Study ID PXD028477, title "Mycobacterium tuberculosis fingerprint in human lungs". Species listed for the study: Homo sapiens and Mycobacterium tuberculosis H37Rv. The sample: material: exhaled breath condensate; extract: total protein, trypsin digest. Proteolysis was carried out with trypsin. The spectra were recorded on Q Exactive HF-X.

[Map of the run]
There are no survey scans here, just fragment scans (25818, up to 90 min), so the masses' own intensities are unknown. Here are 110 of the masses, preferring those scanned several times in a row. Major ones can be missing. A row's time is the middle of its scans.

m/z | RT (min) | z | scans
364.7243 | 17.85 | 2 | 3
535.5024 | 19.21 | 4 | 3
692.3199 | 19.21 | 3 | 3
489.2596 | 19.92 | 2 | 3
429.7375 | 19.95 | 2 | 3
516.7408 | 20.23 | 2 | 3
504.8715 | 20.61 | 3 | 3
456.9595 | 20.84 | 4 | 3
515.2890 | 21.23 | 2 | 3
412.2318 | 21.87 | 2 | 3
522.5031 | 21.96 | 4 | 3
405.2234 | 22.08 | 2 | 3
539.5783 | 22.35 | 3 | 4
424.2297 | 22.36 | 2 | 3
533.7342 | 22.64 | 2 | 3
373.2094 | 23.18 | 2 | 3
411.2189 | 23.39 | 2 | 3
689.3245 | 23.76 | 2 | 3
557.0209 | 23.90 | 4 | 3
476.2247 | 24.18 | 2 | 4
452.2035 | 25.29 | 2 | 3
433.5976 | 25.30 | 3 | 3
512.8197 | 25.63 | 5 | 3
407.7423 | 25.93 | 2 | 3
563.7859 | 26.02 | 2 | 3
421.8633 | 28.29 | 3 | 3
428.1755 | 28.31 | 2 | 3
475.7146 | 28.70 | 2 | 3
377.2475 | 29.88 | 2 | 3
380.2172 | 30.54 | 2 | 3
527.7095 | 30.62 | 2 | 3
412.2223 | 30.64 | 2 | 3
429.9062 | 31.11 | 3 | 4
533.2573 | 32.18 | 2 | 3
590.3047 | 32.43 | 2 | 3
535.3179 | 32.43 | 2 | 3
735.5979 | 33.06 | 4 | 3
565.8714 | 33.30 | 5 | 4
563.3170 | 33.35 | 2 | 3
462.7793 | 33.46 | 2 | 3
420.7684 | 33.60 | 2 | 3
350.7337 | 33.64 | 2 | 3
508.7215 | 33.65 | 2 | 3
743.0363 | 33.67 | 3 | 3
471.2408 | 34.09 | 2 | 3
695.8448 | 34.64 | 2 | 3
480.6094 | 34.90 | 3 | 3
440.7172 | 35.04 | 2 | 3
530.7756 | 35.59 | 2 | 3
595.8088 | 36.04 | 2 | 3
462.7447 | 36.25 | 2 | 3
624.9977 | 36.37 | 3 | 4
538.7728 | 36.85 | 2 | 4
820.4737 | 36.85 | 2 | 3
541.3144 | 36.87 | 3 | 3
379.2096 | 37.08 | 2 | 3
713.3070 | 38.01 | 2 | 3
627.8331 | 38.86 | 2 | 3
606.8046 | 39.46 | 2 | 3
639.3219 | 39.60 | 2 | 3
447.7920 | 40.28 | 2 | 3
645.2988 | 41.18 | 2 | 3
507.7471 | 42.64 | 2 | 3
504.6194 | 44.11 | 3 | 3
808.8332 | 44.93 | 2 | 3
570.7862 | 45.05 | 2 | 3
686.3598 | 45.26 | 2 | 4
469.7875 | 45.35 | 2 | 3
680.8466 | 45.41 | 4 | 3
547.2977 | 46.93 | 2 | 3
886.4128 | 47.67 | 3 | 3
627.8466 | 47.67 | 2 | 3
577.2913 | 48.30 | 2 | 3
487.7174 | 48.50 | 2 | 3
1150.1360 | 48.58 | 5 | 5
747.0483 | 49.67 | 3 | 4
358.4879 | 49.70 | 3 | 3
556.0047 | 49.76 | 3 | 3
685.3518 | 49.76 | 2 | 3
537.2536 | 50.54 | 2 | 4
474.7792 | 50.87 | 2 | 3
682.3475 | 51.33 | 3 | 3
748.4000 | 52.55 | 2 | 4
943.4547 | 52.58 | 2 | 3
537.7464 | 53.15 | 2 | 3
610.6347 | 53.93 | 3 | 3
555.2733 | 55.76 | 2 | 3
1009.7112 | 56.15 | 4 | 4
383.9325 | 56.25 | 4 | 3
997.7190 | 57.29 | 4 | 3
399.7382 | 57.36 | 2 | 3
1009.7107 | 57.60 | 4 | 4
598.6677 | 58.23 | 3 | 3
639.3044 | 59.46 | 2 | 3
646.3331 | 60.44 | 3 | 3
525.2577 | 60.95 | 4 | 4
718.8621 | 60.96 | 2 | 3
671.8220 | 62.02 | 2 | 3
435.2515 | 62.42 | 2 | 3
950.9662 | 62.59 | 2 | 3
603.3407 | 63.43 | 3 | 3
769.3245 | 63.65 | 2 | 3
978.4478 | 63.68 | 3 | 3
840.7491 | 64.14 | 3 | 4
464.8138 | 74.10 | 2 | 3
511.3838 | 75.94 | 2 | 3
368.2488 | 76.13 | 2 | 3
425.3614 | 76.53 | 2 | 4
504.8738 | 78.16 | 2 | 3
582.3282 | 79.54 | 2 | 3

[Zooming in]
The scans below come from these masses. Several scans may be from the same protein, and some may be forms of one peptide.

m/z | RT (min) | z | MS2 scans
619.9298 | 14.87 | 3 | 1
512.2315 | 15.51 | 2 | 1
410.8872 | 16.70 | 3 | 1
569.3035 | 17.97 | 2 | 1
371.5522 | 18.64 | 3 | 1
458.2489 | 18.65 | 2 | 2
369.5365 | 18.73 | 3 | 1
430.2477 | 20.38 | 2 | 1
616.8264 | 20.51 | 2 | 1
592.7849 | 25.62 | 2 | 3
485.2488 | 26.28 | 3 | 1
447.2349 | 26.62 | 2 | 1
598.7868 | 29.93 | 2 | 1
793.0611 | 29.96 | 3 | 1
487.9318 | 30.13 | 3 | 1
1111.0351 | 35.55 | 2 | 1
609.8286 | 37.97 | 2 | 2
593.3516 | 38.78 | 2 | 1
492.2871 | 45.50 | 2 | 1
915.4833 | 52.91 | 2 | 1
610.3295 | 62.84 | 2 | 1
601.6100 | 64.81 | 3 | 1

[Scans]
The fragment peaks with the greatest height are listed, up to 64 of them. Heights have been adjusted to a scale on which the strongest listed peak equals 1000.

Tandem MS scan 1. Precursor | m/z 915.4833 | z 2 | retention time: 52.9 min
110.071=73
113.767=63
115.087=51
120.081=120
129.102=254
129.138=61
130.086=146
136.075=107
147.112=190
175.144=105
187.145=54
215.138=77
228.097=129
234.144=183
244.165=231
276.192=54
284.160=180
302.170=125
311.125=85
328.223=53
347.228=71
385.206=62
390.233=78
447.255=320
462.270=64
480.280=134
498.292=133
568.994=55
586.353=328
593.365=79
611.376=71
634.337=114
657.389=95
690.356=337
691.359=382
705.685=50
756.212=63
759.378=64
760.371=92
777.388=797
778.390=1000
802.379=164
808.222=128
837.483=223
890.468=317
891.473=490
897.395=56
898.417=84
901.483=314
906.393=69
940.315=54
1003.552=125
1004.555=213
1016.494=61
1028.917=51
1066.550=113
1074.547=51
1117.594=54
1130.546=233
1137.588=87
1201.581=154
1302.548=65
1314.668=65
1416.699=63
Peak assignments:
* 147.112 = y1 +K
* 234.144 = y2 +S
* 347.228 = y3 +I
* 586.353 = y6 +PAA
* 657.389 = y7 +A
* 901.483 = y9 +PM(+15.99)
* 1016.494 = y10 +D
* 1130.546 = y12 +GG
* 1201.581 = y13 +A
* 1314.668 = y14 +L
* 302.170 = b3 +STL
* 129.102 = y1-H2O
* 130.086 = y1-NH3
* 837.483 = y9-CH4SO
* 1066.550 = y12-CH4SO
* 1137.588 = y13-CH4SO
* 284.160 = b3-H2O
* 498.292 = b5-H2O
* 611.376 = b6-H2O
* 328.223 = internal TLL
Best candidate: STLLTLAGGDPM(+15.99)APAAISK (firm, 99%)
Protein: Probable acyl-CoA dehydrogenase FadE6 (fadE6, P95228, Mycobacterium tuberculosis)

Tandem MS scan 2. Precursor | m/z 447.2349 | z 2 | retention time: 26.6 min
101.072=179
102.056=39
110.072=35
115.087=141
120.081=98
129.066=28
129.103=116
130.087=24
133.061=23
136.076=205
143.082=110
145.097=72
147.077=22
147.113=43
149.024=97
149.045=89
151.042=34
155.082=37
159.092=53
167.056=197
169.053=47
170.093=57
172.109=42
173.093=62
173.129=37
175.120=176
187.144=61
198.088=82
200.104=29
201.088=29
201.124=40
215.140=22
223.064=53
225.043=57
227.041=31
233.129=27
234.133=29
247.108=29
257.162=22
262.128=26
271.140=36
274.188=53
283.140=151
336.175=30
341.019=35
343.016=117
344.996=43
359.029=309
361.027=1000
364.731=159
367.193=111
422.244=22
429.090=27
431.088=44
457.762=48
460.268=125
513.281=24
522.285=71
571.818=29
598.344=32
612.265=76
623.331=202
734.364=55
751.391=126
Peak assignments:
* 175.120 = y1 +R
* 274.188 = y2 +V
* 460.268 = y3 +W
* 623.331 = y4 +Y
* 751.391 = y5 +Q
* 143.082 = b2 +AA
* 271.140 = b3 +Q
* 257.162 = y2-NH3
* 734.364 = y5-NH3
* 115.087 = a2
* 101.072 = Q immonium
* 136.076 = Y immonium
* 159.092 = W immonium
Best candidate: AAQYWVR (firm, 98%)
Protein: Probable membrane protein (Rv2799, I6XFB7, Mycobacterium tuberculosis)

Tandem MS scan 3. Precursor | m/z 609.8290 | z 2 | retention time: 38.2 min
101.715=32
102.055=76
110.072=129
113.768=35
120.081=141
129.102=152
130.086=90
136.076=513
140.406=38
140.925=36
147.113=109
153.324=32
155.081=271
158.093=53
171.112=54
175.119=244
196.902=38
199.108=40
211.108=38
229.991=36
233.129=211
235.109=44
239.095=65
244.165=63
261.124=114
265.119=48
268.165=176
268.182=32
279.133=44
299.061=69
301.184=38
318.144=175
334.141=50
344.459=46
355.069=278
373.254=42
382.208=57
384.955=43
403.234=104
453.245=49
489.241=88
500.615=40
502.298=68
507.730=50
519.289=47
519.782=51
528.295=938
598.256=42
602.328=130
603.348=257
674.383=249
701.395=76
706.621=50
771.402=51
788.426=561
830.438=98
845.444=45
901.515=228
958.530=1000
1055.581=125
Peak assignments:
* 175.119 = y1 +R
* 373.254 = y3 +VV
* 502.298 = y4 +E
* 603.348 = y5 +T
* 674.383 = y6 +A
* 788.426 = y7 +N
* 901.515 = y8 +L
* 958.530 = y9 +G
* 1055.581 = y10 +P
* 528.295 = y10++
* 261.124 = b2 +YP
* 318.144 = b3 +G
* 158.093 = y1-NH3
* 771.402 = y7-NH3
* 519.289 = y10-H2O++
* 519.782 = y10-NH3++
* 233.129 = a2
* 155.081 = internal PG
* 171.112 = internal GL
* 268.165 = internal PGL
* 382.208 = internal PGLN
* 453.245 = internal PGLNA
* 102.055 = E immonium
* 136.076 = Y immonium
Best candidate: YPGLNATEVVR (firm, 99%)
Protein: Mycosin-3 (mycP3, O53695, Mycobacterium tuberculosis)
Probable co-eluting peptide: LPEYAHSTVEVLNAER, charge 3, m/z 609.98; its peaks: y4 489.241, y5 602.328, y6 701.395, y7 830.438

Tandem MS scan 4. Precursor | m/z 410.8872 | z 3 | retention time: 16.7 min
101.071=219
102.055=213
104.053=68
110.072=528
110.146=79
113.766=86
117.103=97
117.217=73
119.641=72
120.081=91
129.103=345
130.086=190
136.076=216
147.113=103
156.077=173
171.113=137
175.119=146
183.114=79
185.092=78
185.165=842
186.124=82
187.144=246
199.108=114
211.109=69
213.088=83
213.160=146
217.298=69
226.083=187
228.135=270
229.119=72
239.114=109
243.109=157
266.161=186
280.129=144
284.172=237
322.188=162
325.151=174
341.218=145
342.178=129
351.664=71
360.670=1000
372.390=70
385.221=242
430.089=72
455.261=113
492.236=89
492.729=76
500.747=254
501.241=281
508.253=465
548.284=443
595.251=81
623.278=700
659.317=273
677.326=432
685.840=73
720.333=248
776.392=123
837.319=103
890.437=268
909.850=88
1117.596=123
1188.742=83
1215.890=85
Peak assignments:
* 147.113 = y1 +K
* 284.172 = y2 +H
* 385.221 = y3 +T
* 548.284 = y4 +Y
* 677.326 = y5 +E
* 776.392 = y6 +V
* 890.437 = y7 +N
* 213.160 = b2 +LV
* 341.218 = b3 +Q
* 455.261 = b4 +N
* 129.103 = y1-H2O
* 130.086 = y1-NH3
* 266.161 = y2-H2O
* 659.317 = y5-H2O
* 500.747 = y8-H2O++
* 501.241 = y8-NH3++
* 185.165 = a2
* 342.178 = internal VQN
* 101.071 = Q immonium
* 102.055 = E immonium
* 110.072 = H immonium
* 136.076 = Y immonium
Best candidate: LVQNVEYTHK (firm, 99%)
Protein: Elongation factor G (fusA, P9WNM7, Mycobacterium tuberculosis)

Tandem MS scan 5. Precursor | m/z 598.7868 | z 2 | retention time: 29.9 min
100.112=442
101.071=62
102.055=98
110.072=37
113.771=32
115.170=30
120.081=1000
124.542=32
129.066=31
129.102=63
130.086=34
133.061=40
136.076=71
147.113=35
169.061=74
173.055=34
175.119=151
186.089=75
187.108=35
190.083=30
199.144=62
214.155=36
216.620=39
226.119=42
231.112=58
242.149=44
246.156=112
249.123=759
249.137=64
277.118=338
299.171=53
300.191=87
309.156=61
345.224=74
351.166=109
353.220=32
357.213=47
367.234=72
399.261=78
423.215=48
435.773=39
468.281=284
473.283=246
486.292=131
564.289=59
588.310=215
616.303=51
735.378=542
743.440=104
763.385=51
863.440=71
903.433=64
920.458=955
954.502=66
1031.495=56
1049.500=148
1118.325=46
Peak assignments:
* 175.119 = y1 +R
* 246.156 = y2 +A
* 345.224 = y3 +V
* 473.283 = y4 +Q
* 588.310 = y5 +D
* 735.378 = y6 +F
* 863.440 = y7 +Q
* 920.458 = y8 +G
* 1049.500 = y9 +E
* 277.118 = b2 +FE
* 423.215 = y7-H2O++
* 903.433 = y8-NH3
* 1031.495 = y9-H2O
* 249.123 = a2
* 186.089 = internal GQ
* 299.171 = internal QVA
* 101.071 = Q immonium
* 102.055 = E immonium
* 120.081 = F immonium
Best candidate: FEGQFDQVAR (firm, 99%)
Protein: Probable acyl-CoA dehydrogenase FadE6 (fadE6, P95228, Mycobacterium tuberculosis)

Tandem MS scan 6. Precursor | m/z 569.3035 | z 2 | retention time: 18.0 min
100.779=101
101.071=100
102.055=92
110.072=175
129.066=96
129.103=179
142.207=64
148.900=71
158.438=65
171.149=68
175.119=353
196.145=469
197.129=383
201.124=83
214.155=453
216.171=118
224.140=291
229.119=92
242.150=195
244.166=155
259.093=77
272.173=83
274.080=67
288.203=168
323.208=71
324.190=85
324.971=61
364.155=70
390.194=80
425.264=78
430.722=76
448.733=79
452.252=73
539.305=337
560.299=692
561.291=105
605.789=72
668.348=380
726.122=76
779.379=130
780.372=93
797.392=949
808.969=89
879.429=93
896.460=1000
Peak assignments:
* 175.119 = y1 +R
* 288.203 = y2 +L
* 425.264 = y3 +H
* 539.305 = y4 +N
* 668.348 = y5 +E
* 797.392 = y6 +E
* 896.460 = y7 +V
* 448.733 = y7++
* 242.150 = b2 +QL
* 779.379 = y6-H2O
* 390.194 = y6-H2O++
* 879.429 = y7-NH3
* 224.140 = b2-H2O
* 323.208 = b3-H2O
* 324.190 = b3-NH3
* 452.252 = b4-H2O
* 101.071 = a1
* 214.155 = a2
* 560.299 = prec-H2O++
* 201.124 = internal VE-CO
* 229.119 = internal VE
* 259.093 = internal EE
* 102.055 = E immonium
* 110.072 = H immonium
Best candidate: QLVEENHLR (firm, 99%)
Protein: Isocitrate dehydrogenase [NADP] 2 (icd-2, O53611, Mycobacterium tuberculosis)

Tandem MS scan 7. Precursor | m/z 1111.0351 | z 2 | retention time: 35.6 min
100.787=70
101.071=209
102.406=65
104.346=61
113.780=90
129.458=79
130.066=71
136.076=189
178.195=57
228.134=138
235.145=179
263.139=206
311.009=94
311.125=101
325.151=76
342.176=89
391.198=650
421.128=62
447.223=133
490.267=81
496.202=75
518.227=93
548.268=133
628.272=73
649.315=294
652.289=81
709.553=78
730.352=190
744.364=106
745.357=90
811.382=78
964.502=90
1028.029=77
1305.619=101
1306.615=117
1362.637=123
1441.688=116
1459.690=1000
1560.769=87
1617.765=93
Peak assignments:
* 447.223 = y5
* 548.268 = y6 +T
* 649.315 = y7 +T
* 964.502 = y10 +TTL
* 1305.619 = y13 +PDE
* 1362.637 = y14 +G
* 730.352 = y15++ +P
* 1617.765 = y17 +GT
* 263.139 = b2 +YV
* 391.198 = b3 +Q
* 490.267 = b4 +V
* 1459.690 = b14
* 744.364 = b7-H2O
* 745.357 = b7-NH3
* 235.145 = a2
* 228.134 = internal VQ
* 342.176 = internal QVN
* 496.202 = internal PGPDE
* 101.071 = Q immonium
* 136.076 = Y immonium
* 1306.615 = y13 isotope
Best candidate: YVQVNGTPGPDETTLTTGDAGK (firm, 99%)
Protein: Superoxide dismutase [Cu-Zn] (sodC, P9WGE9, Mycobacterium tuberculosis)

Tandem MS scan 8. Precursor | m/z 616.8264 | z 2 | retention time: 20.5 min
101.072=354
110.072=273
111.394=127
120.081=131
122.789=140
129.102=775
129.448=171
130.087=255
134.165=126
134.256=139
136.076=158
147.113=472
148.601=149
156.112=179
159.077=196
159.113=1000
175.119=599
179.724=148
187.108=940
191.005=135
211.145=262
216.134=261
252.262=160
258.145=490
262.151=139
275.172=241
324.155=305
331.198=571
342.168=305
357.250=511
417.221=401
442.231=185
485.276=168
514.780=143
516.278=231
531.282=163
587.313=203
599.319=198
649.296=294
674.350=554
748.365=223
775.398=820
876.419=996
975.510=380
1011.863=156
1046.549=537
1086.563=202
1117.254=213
Peak assignments:
* 147.113 = y1 +K
* 331.198 = y3 +PS
* 516.278 = y5 +GQ
* 587.313 = y6 +A
* 674.350 = y7 +S
* 775.398 = y8 +T
* 975.510 = y10 +SL
* 1046.549 = y11 +A
* 187.108 = b2 +SV
* 258.145 = b3 +A
* 129.102 = y1-H2O
* 130.087 = y1-NH3
* 216.134 = y2-H2O
* 442.231 = y4-NH3
* 159.113 = a2
* 159.077 = internal AS
* 101.072 = Q immonium
Best candidate: SVASLTSAGQPSK (firm, 99%)
Protein: Mycosin-3 (mycP3, O53695, Mycobacterium tuberculosis)

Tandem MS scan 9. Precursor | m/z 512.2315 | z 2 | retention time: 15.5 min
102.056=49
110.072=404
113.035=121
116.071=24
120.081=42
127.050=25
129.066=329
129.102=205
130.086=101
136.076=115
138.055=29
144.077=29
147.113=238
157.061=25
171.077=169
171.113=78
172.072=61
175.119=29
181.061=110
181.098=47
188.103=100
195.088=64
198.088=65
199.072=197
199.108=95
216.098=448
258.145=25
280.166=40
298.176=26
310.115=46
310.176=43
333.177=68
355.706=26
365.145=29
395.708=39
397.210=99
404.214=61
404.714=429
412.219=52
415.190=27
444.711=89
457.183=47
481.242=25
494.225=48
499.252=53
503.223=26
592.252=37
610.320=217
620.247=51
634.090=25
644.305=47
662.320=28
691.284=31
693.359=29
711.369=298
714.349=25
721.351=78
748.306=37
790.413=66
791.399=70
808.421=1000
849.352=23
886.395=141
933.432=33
Peak assignments:
* 147.113 = y1 +K
* 333.177 = y3 +GE
* 404.214 = y4 +A
* 714.349 = y6 +FY
* 415.190 = y7++ +D
* 886.395 = y8 +G
* 195.088 = b2 +HG
* 310.115 = b3 +D
* 457.183 = b4 +F
* 620.247 = b5 +Y
* 691.284 = b6 +A
* 748.306 = b7 +G
* 129.102 = y1-H2O
* 130.086 = y1-NH3
* 258.145 = y2-H2O
* 592.252 = a5
* 503.223 = prec-H2O++
* 102.056 = E immonium
* 110.072 = H immonium
* 120.081 = F immonium
* 136.076 = Y immonium
Best candidate: HGDFYAGEK (firm, 99%)
Protein: Isocitrate dehydrogenase [NADP] 2 (icd-2, O53611, Mycobacterium tuberculosis)

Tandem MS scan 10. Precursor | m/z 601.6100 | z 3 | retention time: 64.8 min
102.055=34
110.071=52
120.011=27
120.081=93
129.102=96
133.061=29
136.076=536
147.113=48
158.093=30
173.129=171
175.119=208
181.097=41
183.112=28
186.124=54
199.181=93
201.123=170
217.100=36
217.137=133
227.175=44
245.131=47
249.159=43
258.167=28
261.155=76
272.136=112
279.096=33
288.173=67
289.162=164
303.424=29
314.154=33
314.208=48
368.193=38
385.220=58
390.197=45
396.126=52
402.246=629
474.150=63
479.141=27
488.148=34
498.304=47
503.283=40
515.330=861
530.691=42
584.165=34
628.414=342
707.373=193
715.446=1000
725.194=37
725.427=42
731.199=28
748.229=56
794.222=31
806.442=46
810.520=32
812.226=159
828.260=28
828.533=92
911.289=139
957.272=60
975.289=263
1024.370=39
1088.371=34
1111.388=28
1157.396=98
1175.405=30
Peak assignments:
* 175.119 = y1 +R
* 289.162 = y2 +N
* 402.246 = y3 +L
* 515.330 = y4 +I
* 258.167 = y4++
* 628.414 = y5 +L
* 715.446 = y6 +S
* 828.533 = y7 +L
* 812.226 = b6
* 975.289 = b7 +Y
* 1088.371 = b8 +L
* 1175.405 = b9 +S
* 158.093 = y1-NH3
* 272.136 = y2-NH3
* 385.220 = y3-NH3
* 498.304 = y4-NH3
* 810.520 = y7-H2O
* 181.097 = b2-CH4SO
* 748.229 = b6-CH4SO
* 794.222 = b6-H2O
* 911.289 = b7-CH4SO
* 957.272 = b7-H2O
* 1024.370 = b8-CH4SO
* 1157.396 = b9-H2O
* 217.100 = a2
* 173.129 = internal LS-CO
* 183.112 = internal LS-H2O
* 199.181 = internal LI-CO
* 201.123 = internal LS
* 227.175 = internal LI
* 279.096 = internal DY
* 314.208 = internal LSL
* 102.055 = E immonium
* 136.076 = Y immonium
Best candidate: M(+15.99)PC(+119.00)TEDYLSLILNR (fair, 80%)

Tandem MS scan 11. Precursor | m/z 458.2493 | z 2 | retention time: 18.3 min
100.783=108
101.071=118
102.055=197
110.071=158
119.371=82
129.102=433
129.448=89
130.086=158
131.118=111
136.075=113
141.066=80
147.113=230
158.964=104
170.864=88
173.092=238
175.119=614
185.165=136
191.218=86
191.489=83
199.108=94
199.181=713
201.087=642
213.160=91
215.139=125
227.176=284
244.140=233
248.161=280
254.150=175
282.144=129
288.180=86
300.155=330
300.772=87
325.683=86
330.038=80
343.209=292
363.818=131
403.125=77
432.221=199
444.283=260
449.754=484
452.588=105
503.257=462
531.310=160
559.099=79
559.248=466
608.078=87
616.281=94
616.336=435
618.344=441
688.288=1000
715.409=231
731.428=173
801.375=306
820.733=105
Peak assignments:
* 175.119 = y1 +R
* 432.221 = y4 +AAD
* 503.257 = y5 +A
* 616.336 = y6 +I
* 715.409 = y7 +V
* 201.087 = b2 +AE
* 300.155 = b3 +V
* 282.144 = b3-H2O
* 173.092 = a2
* 102.055 = E immonium
Best candidate: AEVIAAADR (good, 90%)
Protein: Conserved alanine and arginine rich protein (Rv2731, I6XF60, Mycobacterium tuberculosis)

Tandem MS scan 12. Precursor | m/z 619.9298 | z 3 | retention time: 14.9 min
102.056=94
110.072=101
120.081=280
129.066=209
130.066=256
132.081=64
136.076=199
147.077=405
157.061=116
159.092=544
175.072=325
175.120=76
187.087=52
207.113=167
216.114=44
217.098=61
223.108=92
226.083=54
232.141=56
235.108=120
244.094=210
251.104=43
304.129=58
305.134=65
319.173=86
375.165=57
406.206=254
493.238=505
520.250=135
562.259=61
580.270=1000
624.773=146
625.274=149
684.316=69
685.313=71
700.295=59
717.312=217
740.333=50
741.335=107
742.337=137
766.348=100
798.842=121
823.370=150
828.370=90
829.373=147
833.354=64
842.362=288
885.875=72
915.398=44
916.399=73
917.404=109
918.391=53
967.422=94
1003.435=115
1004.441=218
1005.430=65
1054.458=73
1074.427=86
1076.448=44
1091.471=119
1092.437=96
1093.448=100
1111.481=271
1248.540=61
Peak assignments:
* 175.120 = y1 +R
* 232.141 = y2 +G
* 319.173 = y3 +S
* 406.206 = y4 +S
* 493.238 = y5 +S
* 580.270 = y6 +S
* 766.348 = y7 +W
* 823.370 = y8 +G
* 967.422 = y10 +GS
* 1054.458 = y11 +S
* 1111.481 = y12 +G
* 1248.540 = y13 +H
* 624.773 = y13++
* 717.312 = y15++ +GQ
* 798.842 = y16++ +Y
* 842.362 = y17++ +S
* 885.875 = y18++ +S
* 175.072 = b2 +SS
* 1092.437 = b12
* 562.259 = y6-H2O
* 375.165 = y7-NH3++
* 833.354 = y17-H2O++
* 157.061 = b2-H2O
* 244.094 = b3-H2O
* 1074.427 = b12-H2O
* 147.077 = a2
* 223.108 = internal SY-CO
* 251.104 = internal SY
* 110.072 = H immonium
* 136.076 = Y immonium
* 159.092 = W immonium
* 625.274 = y13++ isotope
* 1093.448 = b12 isotope
Best candidate: SSSYGQHGSGSGWSSSSGR (firm, 99%)
Protein: Hornerin (HRNR, Q86YZ3, Homo sapiens)

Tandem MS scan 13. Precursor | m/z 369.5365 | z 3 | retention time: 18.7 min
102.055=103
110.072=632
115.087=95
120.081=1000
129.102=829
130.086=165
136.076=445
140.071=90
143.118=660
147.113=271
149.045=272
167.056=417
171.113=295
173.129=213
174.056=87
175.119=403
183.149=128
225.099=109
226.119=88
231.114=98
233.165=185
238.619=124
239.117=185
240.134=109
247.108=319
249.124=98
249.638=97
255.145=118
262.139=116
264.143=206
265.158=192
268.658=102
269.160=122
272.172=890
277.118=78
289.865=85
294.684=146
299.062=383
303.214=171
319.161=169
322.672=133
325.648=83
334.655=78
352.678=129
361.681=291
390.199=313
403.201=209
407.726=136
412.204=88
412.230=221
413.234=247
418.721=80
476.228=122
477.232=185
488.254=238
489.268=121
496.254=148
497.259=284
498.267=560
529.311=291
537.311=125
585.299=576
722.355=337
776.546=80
Peak assignments:
* 175.119 = y1 +R
* 272.172 = y2 +P
* 498.267 = y4 +PE
* 249.638 = y4++
* 585.299 = y5 +S
* 722.355 = y6 +H
* 361.681 = y6++
* 412.204 = y7++ +T
* 497.259 = y9++ +GL
* 171.113 = b2 +LG
* 255.145 = y2-NH3
* 352.678 = y6-H2O++
* 403.201 = y7-H2O++
* 488.254 = y9-H2O++
* 143.118 = a2
* 102.055 = E immonium
* 110.072 = H immonium
Best candidate: LGLTHSPEPR (firm, 99%)
Protein: Conserved protein (Rv3683, I6X827, Mycobacterium tuberculosis)

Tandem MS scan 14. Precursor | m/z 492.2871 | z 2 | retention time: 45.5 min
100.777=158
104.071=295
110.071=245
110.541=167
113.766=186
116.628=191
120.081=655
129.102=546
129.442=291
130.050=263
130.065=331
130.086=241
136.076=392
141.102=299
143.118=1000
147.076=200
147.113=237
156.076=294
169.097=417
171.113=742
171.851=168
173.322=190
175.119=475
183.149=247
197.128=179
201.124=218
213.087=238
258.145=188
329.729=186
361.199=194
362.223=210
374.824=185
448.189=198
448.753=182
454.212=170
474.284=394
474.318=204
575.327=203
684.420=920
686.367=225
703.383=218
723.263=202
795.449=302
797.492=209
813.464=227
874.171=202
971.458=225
Peak assignments:
* 175.119 = y1 +R
* 361.199 = y2 +W
* 474.284 = y3 +I
* 684.420 = y5 +PI
* 813.464 = y6 +E
* 171.113 = b2 +AV
* 795.449 = y6-H2O
* 143.118 = a2
Best candidate: AVEPIIWR (firm, 98%)
Protein: Probable membrane protein (Rv2799, I6XFB7, Mycobacterium tuberculosis)

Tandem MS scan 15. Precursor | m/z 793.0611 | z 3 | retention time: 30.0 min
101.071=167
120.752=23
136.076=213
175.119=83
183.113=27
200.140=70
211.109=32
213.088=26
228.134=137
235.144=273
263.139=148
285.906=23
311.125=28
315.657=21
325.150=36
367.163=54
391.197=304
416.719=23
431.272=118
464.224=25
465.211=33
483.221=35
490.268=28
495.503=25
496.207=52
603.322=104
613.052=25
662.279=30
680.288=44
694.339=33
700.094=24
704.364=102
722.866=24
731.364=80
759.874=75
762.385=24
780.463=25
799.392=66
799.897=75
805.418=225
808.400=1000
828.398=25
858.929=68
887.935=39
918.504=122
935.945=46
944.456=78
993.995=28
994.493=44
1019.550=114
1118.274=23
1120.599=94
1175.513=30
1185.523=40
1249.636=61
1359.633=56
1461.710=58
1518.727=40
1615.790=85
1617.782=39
Compared with scan 7, this peptide measures about 156.11 Da heavier. The peaks in common include that scan's b2, b3 and b4. Moved by the same mass: scan 7's y5 to 603.322 (y6 here), y6 to 704.364 (y7 here), y7 to 805.418 (y8 here), y10 to 1120.599 (y11 here), y13 to 1461.710 (y14 here).
Peak assignments:
* 175.119 = y1 +R
* 431.272 = y4 +AGK
* 603.322 = y6 +GD
* 704.364 = y7 +T
* 805.418 = y8 +T
* 918.504 = y9 +L
* 1019.550 = y10 +T
* 1120.599 = y11 +T
* 1249.636 = y12 +E
* 1461.710 = y14 +PD
* 731.364 = y14++
* 1518.727 = y15 +G
* 759.874 = y15++
* 1615.790 = y16 +P
* 808.400 = y16++
* 858.929 = y17++ +T
* 944.456 = y19++ +NG
* 993.995 = y20++ +V
* 263.139 = b2 +YV
* 391.197 = b3 +Q
* 490.268 = b4 +V
* 762.385 = b7 +NGT
* 799.392 = y16-H2O++
* 799.897 = y16-NH3++
* 935.945 = y19-NH3++
* 235.144 = a2
* 200.140 = internal VQ-CO
* 213.088 = internal PD
* 228.134 = internal VQ
* 367.163 = internal PGPD
* 496.207 = internal PGPDE
* 101.071 = Q immonium
* 136.076 = Y immonium
* 994.493 = y20++ isotope
Best candidate: YVQVNGTPGPDETTLTTGDAGKR (firm, 99%)
Protein: Superoxide dismutase [Cu-Zn] (sodC, P9WGE9, Mycobacterium tuberculosis)

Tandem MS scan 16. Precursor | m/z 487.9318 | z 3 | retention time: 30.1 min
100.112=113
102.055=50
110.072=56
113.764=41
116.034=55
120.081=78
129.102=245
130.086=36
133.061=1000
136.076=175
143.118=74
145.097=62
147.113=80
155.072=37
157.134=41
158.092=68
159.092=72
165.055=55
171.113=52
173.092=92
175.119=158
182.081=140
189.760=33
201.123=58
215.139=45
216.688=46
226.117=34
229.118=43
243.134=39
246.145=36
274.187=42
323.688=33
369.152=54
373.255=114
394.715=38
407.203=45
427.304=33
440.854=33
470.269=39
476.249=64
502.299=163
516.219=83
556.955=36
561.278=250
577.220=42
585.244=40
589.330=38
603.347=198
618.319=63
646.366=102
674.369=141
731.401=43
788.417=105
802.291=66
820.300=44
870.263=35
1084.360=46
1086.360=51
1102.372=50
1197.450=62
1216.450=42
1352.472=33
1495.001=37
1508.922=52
Against scan 3, this peptide measures about 243.13 Da heavier. The peaks in common include scan 3's y1, y3, y4 and y5. Shifted by that mass: scan 3's b3 to 561.278 (b5 here).
Peak assignments:
* 175.119 = y1 +R
* 274.187 = y2 +V
* 373.255 = y3 +V
* 502.299 = y4 +E
* 603.347 = y5 +T
* 394.715 = y7++ +NA
* 407.203 = b3 +SRY
* 561.278 = b5 +PG
* 674.369 = b6 +L
* 158.092 = y1-NH3
* 646.366 = a6
* 102.055 = E immonium
* 136.076 = Y immonium
Best candidate: SRYPGLNATEVVR (firm, 99%)
Protein: Mycosin-3 (mycP3, O53695, Mycobacterium tuberculosis)

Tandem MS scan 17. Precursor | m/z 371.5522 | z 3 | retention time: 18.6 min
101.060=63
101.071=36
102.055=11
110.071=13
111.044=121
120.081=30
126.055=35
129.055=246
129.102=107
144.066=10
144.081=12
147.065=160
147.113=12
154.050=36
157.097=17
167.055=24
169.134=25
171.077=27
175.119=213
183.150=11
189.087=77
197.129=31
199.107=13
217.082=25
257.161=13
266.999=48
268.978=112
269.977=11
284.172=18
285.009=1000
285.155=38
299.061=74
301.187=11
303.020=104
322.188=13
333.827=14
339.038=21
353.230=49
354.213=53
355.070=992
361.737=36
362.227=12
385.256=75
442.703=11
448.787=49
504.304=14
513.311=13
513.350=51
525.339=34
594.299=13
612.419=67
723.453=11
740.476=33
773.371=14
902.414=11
Peak assignments:
* 175.119 = y1 +R
* 385.256 = y3 +PL
* 513.350 = y4 +K
* 612.419 = y5 +V
* 740.476 = y6 +Q
* 448.787 = y8++ +GV
* 513.311 = y9++ +E
* 217.082 = b2 +SE
* 723.453 = y6-NH3
* 362.227 = y6-NH3++
* 504.304 = y9-H2O++
* 189.087 = a2
* 101.071 = Q immonium
* 102.055 = E immonium
Best candidate: SEGVQVKPLR (good, 90%)
Protein: Probable acyl-CoA dehydrogenase FadE6 (fadE6, P95228, Mycobacterium tuberculosis)

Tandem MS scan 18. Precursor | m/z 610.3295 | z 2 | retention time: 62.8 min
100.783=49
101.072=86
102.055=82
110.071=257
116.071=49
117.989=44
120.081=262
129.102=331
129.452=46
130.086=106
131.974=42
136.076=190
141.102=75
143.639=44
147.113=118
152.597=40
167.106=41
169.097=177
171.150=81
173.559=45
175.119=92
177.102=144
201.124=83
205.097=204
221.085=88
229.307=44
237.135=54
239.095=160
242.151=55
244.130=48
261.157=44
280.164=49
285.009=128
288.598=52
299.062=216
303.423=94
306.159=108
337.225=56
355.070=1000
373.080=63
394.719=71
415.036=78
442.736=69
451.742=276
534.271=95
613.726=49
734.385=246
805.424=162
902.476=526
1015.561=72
Peak assignments:
* 175.119 = y1 +R
* 306.159 = y2 +M
* 534.271 = y4 +VE
* 734.385 = y6 +SL
* 805.424 = y7 +A
* 902.476 = y8 +P
* 451.742 = y8++
* 1015.561 = y9 +L
* 205.097 = b2 +GF
* 442.736 = y8-H2O++
* 177.102 = a2
* 102.055 = E immonium
* 120.081 = F immonium
Best candidate: GFLPASLVEMR (firm, 99%)
Protein: Small ribosomal subunit protein bS1 (rpsA, P9WH43, Mycobacterium tuberculosis)

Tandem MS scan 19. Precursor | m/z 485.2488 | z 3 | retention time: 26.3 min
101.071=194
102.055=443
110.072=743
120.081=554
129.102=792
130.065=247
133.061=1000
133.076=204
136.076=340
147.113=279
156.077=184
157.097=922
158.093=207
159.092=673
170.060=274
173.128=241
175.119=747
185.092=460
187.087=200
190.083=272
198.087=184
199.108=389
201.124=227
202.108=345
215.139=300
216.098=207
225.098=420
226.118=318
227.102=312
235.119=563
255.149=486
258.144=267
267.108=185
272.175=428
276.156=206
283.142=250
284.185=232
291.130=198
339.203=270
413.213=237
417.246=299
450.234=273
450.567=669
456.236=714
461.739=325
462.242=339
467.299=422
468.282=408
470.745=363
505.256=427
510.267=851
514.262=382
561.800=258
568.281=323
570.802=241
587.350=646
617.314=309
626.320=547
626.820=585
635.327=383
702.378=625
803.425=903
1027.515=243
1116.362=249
Peak assignments:
* 175.119 = y1 +R
* 417.246 = y3 +IE
* 587.350 = y5 +GL
* 702.378 = y6 +D
* 803.425 = y7 +T
* 470.745 = y8++ +H
* 1027.515 = y9 +S
* 514.262 = y9++
* 570.802 = y10++ +L
* 635.327 = y11++ +E
* 456.236 = y12+++ +P
* 185.092 = b2 +SP
* 158.093 = y1-NH3
* 461.739 = y8-H2O++
* 505.256 = y9-H2O++
* 561.800 = y10-H2O++
* 626.320 = y11-H2O++
* 157.097 = a2
* 102.055 = E immonium
* 110.072 = H immonium
* 462.242 = y8-H2O++ isotope
* 626.820 = y11-H2O++ isotope
Best candidate: SPELSHTDGLIER (firm, 99%)
Protein: Conserved protein (Rv0925c, I6Y946, Mycobacterium tuberculosis)

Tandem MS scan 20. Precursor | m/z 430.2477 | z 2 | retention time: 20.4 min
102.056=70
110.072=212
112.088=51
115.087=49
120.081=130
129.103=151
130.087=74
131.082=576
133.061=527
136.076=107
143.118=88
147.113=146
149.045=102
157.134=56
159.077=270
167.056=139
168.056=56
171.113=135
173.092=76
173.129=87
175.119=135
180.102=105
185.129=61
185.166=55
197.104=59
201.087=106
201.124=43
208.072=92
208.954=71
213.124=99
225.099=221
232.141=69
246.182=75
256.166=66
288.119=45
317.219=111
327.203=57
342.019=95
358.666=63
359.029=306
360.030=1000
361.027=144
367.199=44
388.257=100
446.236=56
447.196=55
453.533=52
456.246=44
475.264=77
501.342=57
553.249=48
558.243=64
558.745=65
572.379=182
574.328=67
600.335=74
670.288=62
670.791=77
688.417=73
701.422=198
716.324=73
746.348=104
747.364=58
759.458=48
Peak assignments:
* 147.113 = y1 +K
* 246.182 = y2 +V
* 317.219 = y3 +A
* 388.257 = y4 +A
* 501.342 = y5 +L
* 572.379 = y6 +A
* 701.422 = y7 +E
* 159.077 = b2 +SA
* 288.119 = b3 +E
* 129.103 = y1-H2O
* 130.087 = y1-NH3
* 131.082 = a2
* 256.166 = internal ALA
* 327.203 = internal ALAA
* 102.056 = E immonium
Best candidate: SAEALAAVK (firm, 99%)
Protein: Probable adenylyltransferase/sulfurtransferase MoeZ (moeZ, P9WMN7, Mycobacterium tuberculosis)

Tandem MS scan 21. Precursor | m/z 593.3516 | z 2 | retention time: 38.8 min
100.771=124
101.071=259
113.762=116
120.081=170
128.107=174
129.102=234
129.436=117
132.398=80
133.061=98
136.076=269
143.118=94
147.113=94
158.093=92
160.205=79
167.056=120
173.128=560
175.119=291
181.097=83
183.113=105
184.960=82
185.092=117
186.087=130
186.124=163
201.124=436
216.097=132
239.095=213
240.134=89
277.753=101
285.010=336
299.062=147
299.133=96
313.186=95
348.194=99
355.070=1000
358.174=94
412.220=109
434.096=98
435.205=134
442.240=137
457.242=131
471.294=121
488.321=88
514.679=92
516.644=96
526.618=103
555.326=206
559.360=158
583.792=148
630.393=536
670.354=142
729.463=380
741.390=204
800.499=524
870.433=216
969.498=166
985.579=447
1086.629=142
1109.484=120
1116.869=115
Peak assignments:
* 175.119 = y1 +R
* 488.321 = y4 +VLT
* 559.360 = y5 +A
* 630.393 = y6 +A
* 729.463 = y7 +V
* 800.499 = y8 +A
* 985.579 = y10 +GQ
* 1086.629 = y11 +T
* 201.124 = b2 +VT
* 457.242 = b5 +GQA
* 158.093 = y1-NH3
* 471.294 = y4-NH3
* 183.113 = b2-H2O
* 240.134 = b3-H2O
* 173.128 = a2
* 313.186 = internal AVAA
* 358.174 = internal TGQA
* 101.071 = Q immonium
Best candidate: VTGQAVAAVLTR (firm, 99%)
Protein: UDP-N-acetylmuramoylalanine--D-glutamate ligase (murD, P9WJL5, Mycobacterium tuberculosis)

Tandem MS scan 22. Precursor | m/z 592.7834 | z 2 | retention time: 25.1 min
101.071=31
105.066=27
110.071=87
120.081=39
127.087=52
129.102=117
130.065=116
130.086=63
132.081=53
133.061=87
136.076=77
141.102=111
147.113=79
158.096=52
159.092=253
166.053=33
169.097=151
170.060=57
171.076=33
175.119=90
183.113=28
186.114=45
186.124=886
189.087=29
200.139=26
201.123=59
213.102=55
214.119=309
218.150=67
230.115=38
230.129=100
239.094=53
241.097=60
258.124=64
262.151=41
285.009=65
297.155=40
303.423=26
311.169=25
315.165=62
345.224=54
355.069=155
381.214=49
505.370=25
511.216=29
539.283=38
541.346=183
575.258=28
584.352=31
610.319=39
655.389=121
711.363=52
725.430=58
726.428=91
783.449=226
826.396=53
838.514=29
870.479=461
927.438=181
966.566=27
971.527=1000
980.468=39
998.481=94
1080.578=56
Peak assignments:
* 147.113 = y1 +K
* 218.150 = y2 +A
* 381.214 = y3 +Y
* 539.283 = y5 +SA
* 610.319 = y6 +A
* 711.363 = y7 +T
* 826.396 = y8 +D
* 927.438 = y9 +T
* 998.481 = y10 +A
* 258.124 = b2 +WA
* 129.102 = y1-H2O
* 130.086 = y1-NH3
* 200.139 = y2-H2O
* 201.123 = y2-NH3
* 980.468 = y10-H2O
* 230.129 = a2
* 136.076 = Y immonium
* 159.092 = W immonium
Best candidate: WATDTASAYAK (firm, 99%)
Protein: Probable acyl-CoA dehydrogenase FadE6 (fadE6, P95228, Mycobacterium tuberculosis)

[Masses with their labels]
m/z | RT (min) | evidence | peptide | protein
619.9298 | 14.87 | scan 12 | SSSYGQHGSGSGWSSSSGR | HRNR
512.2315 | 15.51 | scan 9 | HGDFYAGEK | icd-2
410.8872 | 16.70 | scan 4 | LVQNVEYTHK | fusA
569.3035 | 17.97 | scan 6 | QLVEENHLR | icd-2
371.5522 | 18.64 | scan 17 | SEGVQVKPLR | fadE6
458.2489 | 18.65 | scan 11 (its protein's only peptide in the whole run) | AEVIAAADR | Conserved alanine and arginine rich protein (I6XF60) (rests on one peptide)
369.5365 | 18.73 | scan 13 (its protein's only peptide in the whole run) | LGLTHSPEPR | Conserved protein (I6X827) (rests on one peptide)
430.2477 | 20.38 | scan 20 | SAEALAAVK | moeZ
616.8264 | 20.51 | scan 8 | SVASLTSAGQPSK | mycP3
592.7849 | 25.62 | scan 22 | WATDTASAYAK | fadE6
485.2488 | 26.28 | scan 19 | SPELSHTDGLIER | Conserved protein (I6Y946)
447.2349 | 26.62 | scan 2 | AAQYWVR | Probable membrane protein (I6XFB7)
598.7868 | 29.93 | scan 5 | FEGQFDQVAR | fadE6
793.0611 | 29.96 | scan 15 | YVQVNGTPGPDETTLTTGDAGKR | sodC
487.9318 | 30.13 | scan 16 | SRYPGLNATEVVR | mycP3
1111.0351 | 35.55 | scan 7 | YVQVNGTPGPDETTLTTGDAGK | sodC
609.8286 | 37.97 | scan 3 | YPGLNATEVVR | mycP3
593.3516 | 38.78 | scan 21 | VTGQAVAAVLTR | murD
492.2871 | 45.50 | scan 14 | AVEPIIWR | Probable membrane protein (I6XFB7)
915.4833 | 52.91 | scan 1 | STLLTLAGGDPM(+15.99)APAAISK | fadE6
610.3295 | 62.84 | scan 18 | GFLPASLVEMR | rpsA
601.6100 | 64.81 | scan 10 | M(+15.99)PC(+119.00)TEDYLSLILNR (uncertain) | -

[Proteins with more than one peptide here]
- Scans 1, 5, 17 and 22: 4 peptides of Probable acyl-CoA dehydrogenase FadE6 (fadE6, P95228, Mycobacterium tuberculosis). These scans cover residues 228-238, 538-547, 615-624 and 644-662 of its 731 residues.
- Scans 2 and 14: 2 peptides of Probable membrane protein (Rv2799, I6XFB7, Mycobacterium tuberculosis). These scans cover residues 118-125 and 145-151 of its 209 residues.
- Scans 3, 8 and 16: 3 peptides of Mycosin-3 (mycP3, O53695, Mycobacterium tuberculosis). These scans cover residues 284-296 and 357-369 of its 461 residues.
- Scans 6 and 9: 2 peptides of Isocitrate dehydrogenase [NADP] 2 (icd-2, O53611, Mycobacterium tuberculosis). These scans cover residues 180-188 and 595-603 of its 745 residues.
- Scans 7 and 15: 2 peptides of Superoxide dismutase [Cu-Zn] (sodC, P9WGE9, Mycobacterium tuberculosis). These scans cover residues 209-231 of its 240 residues.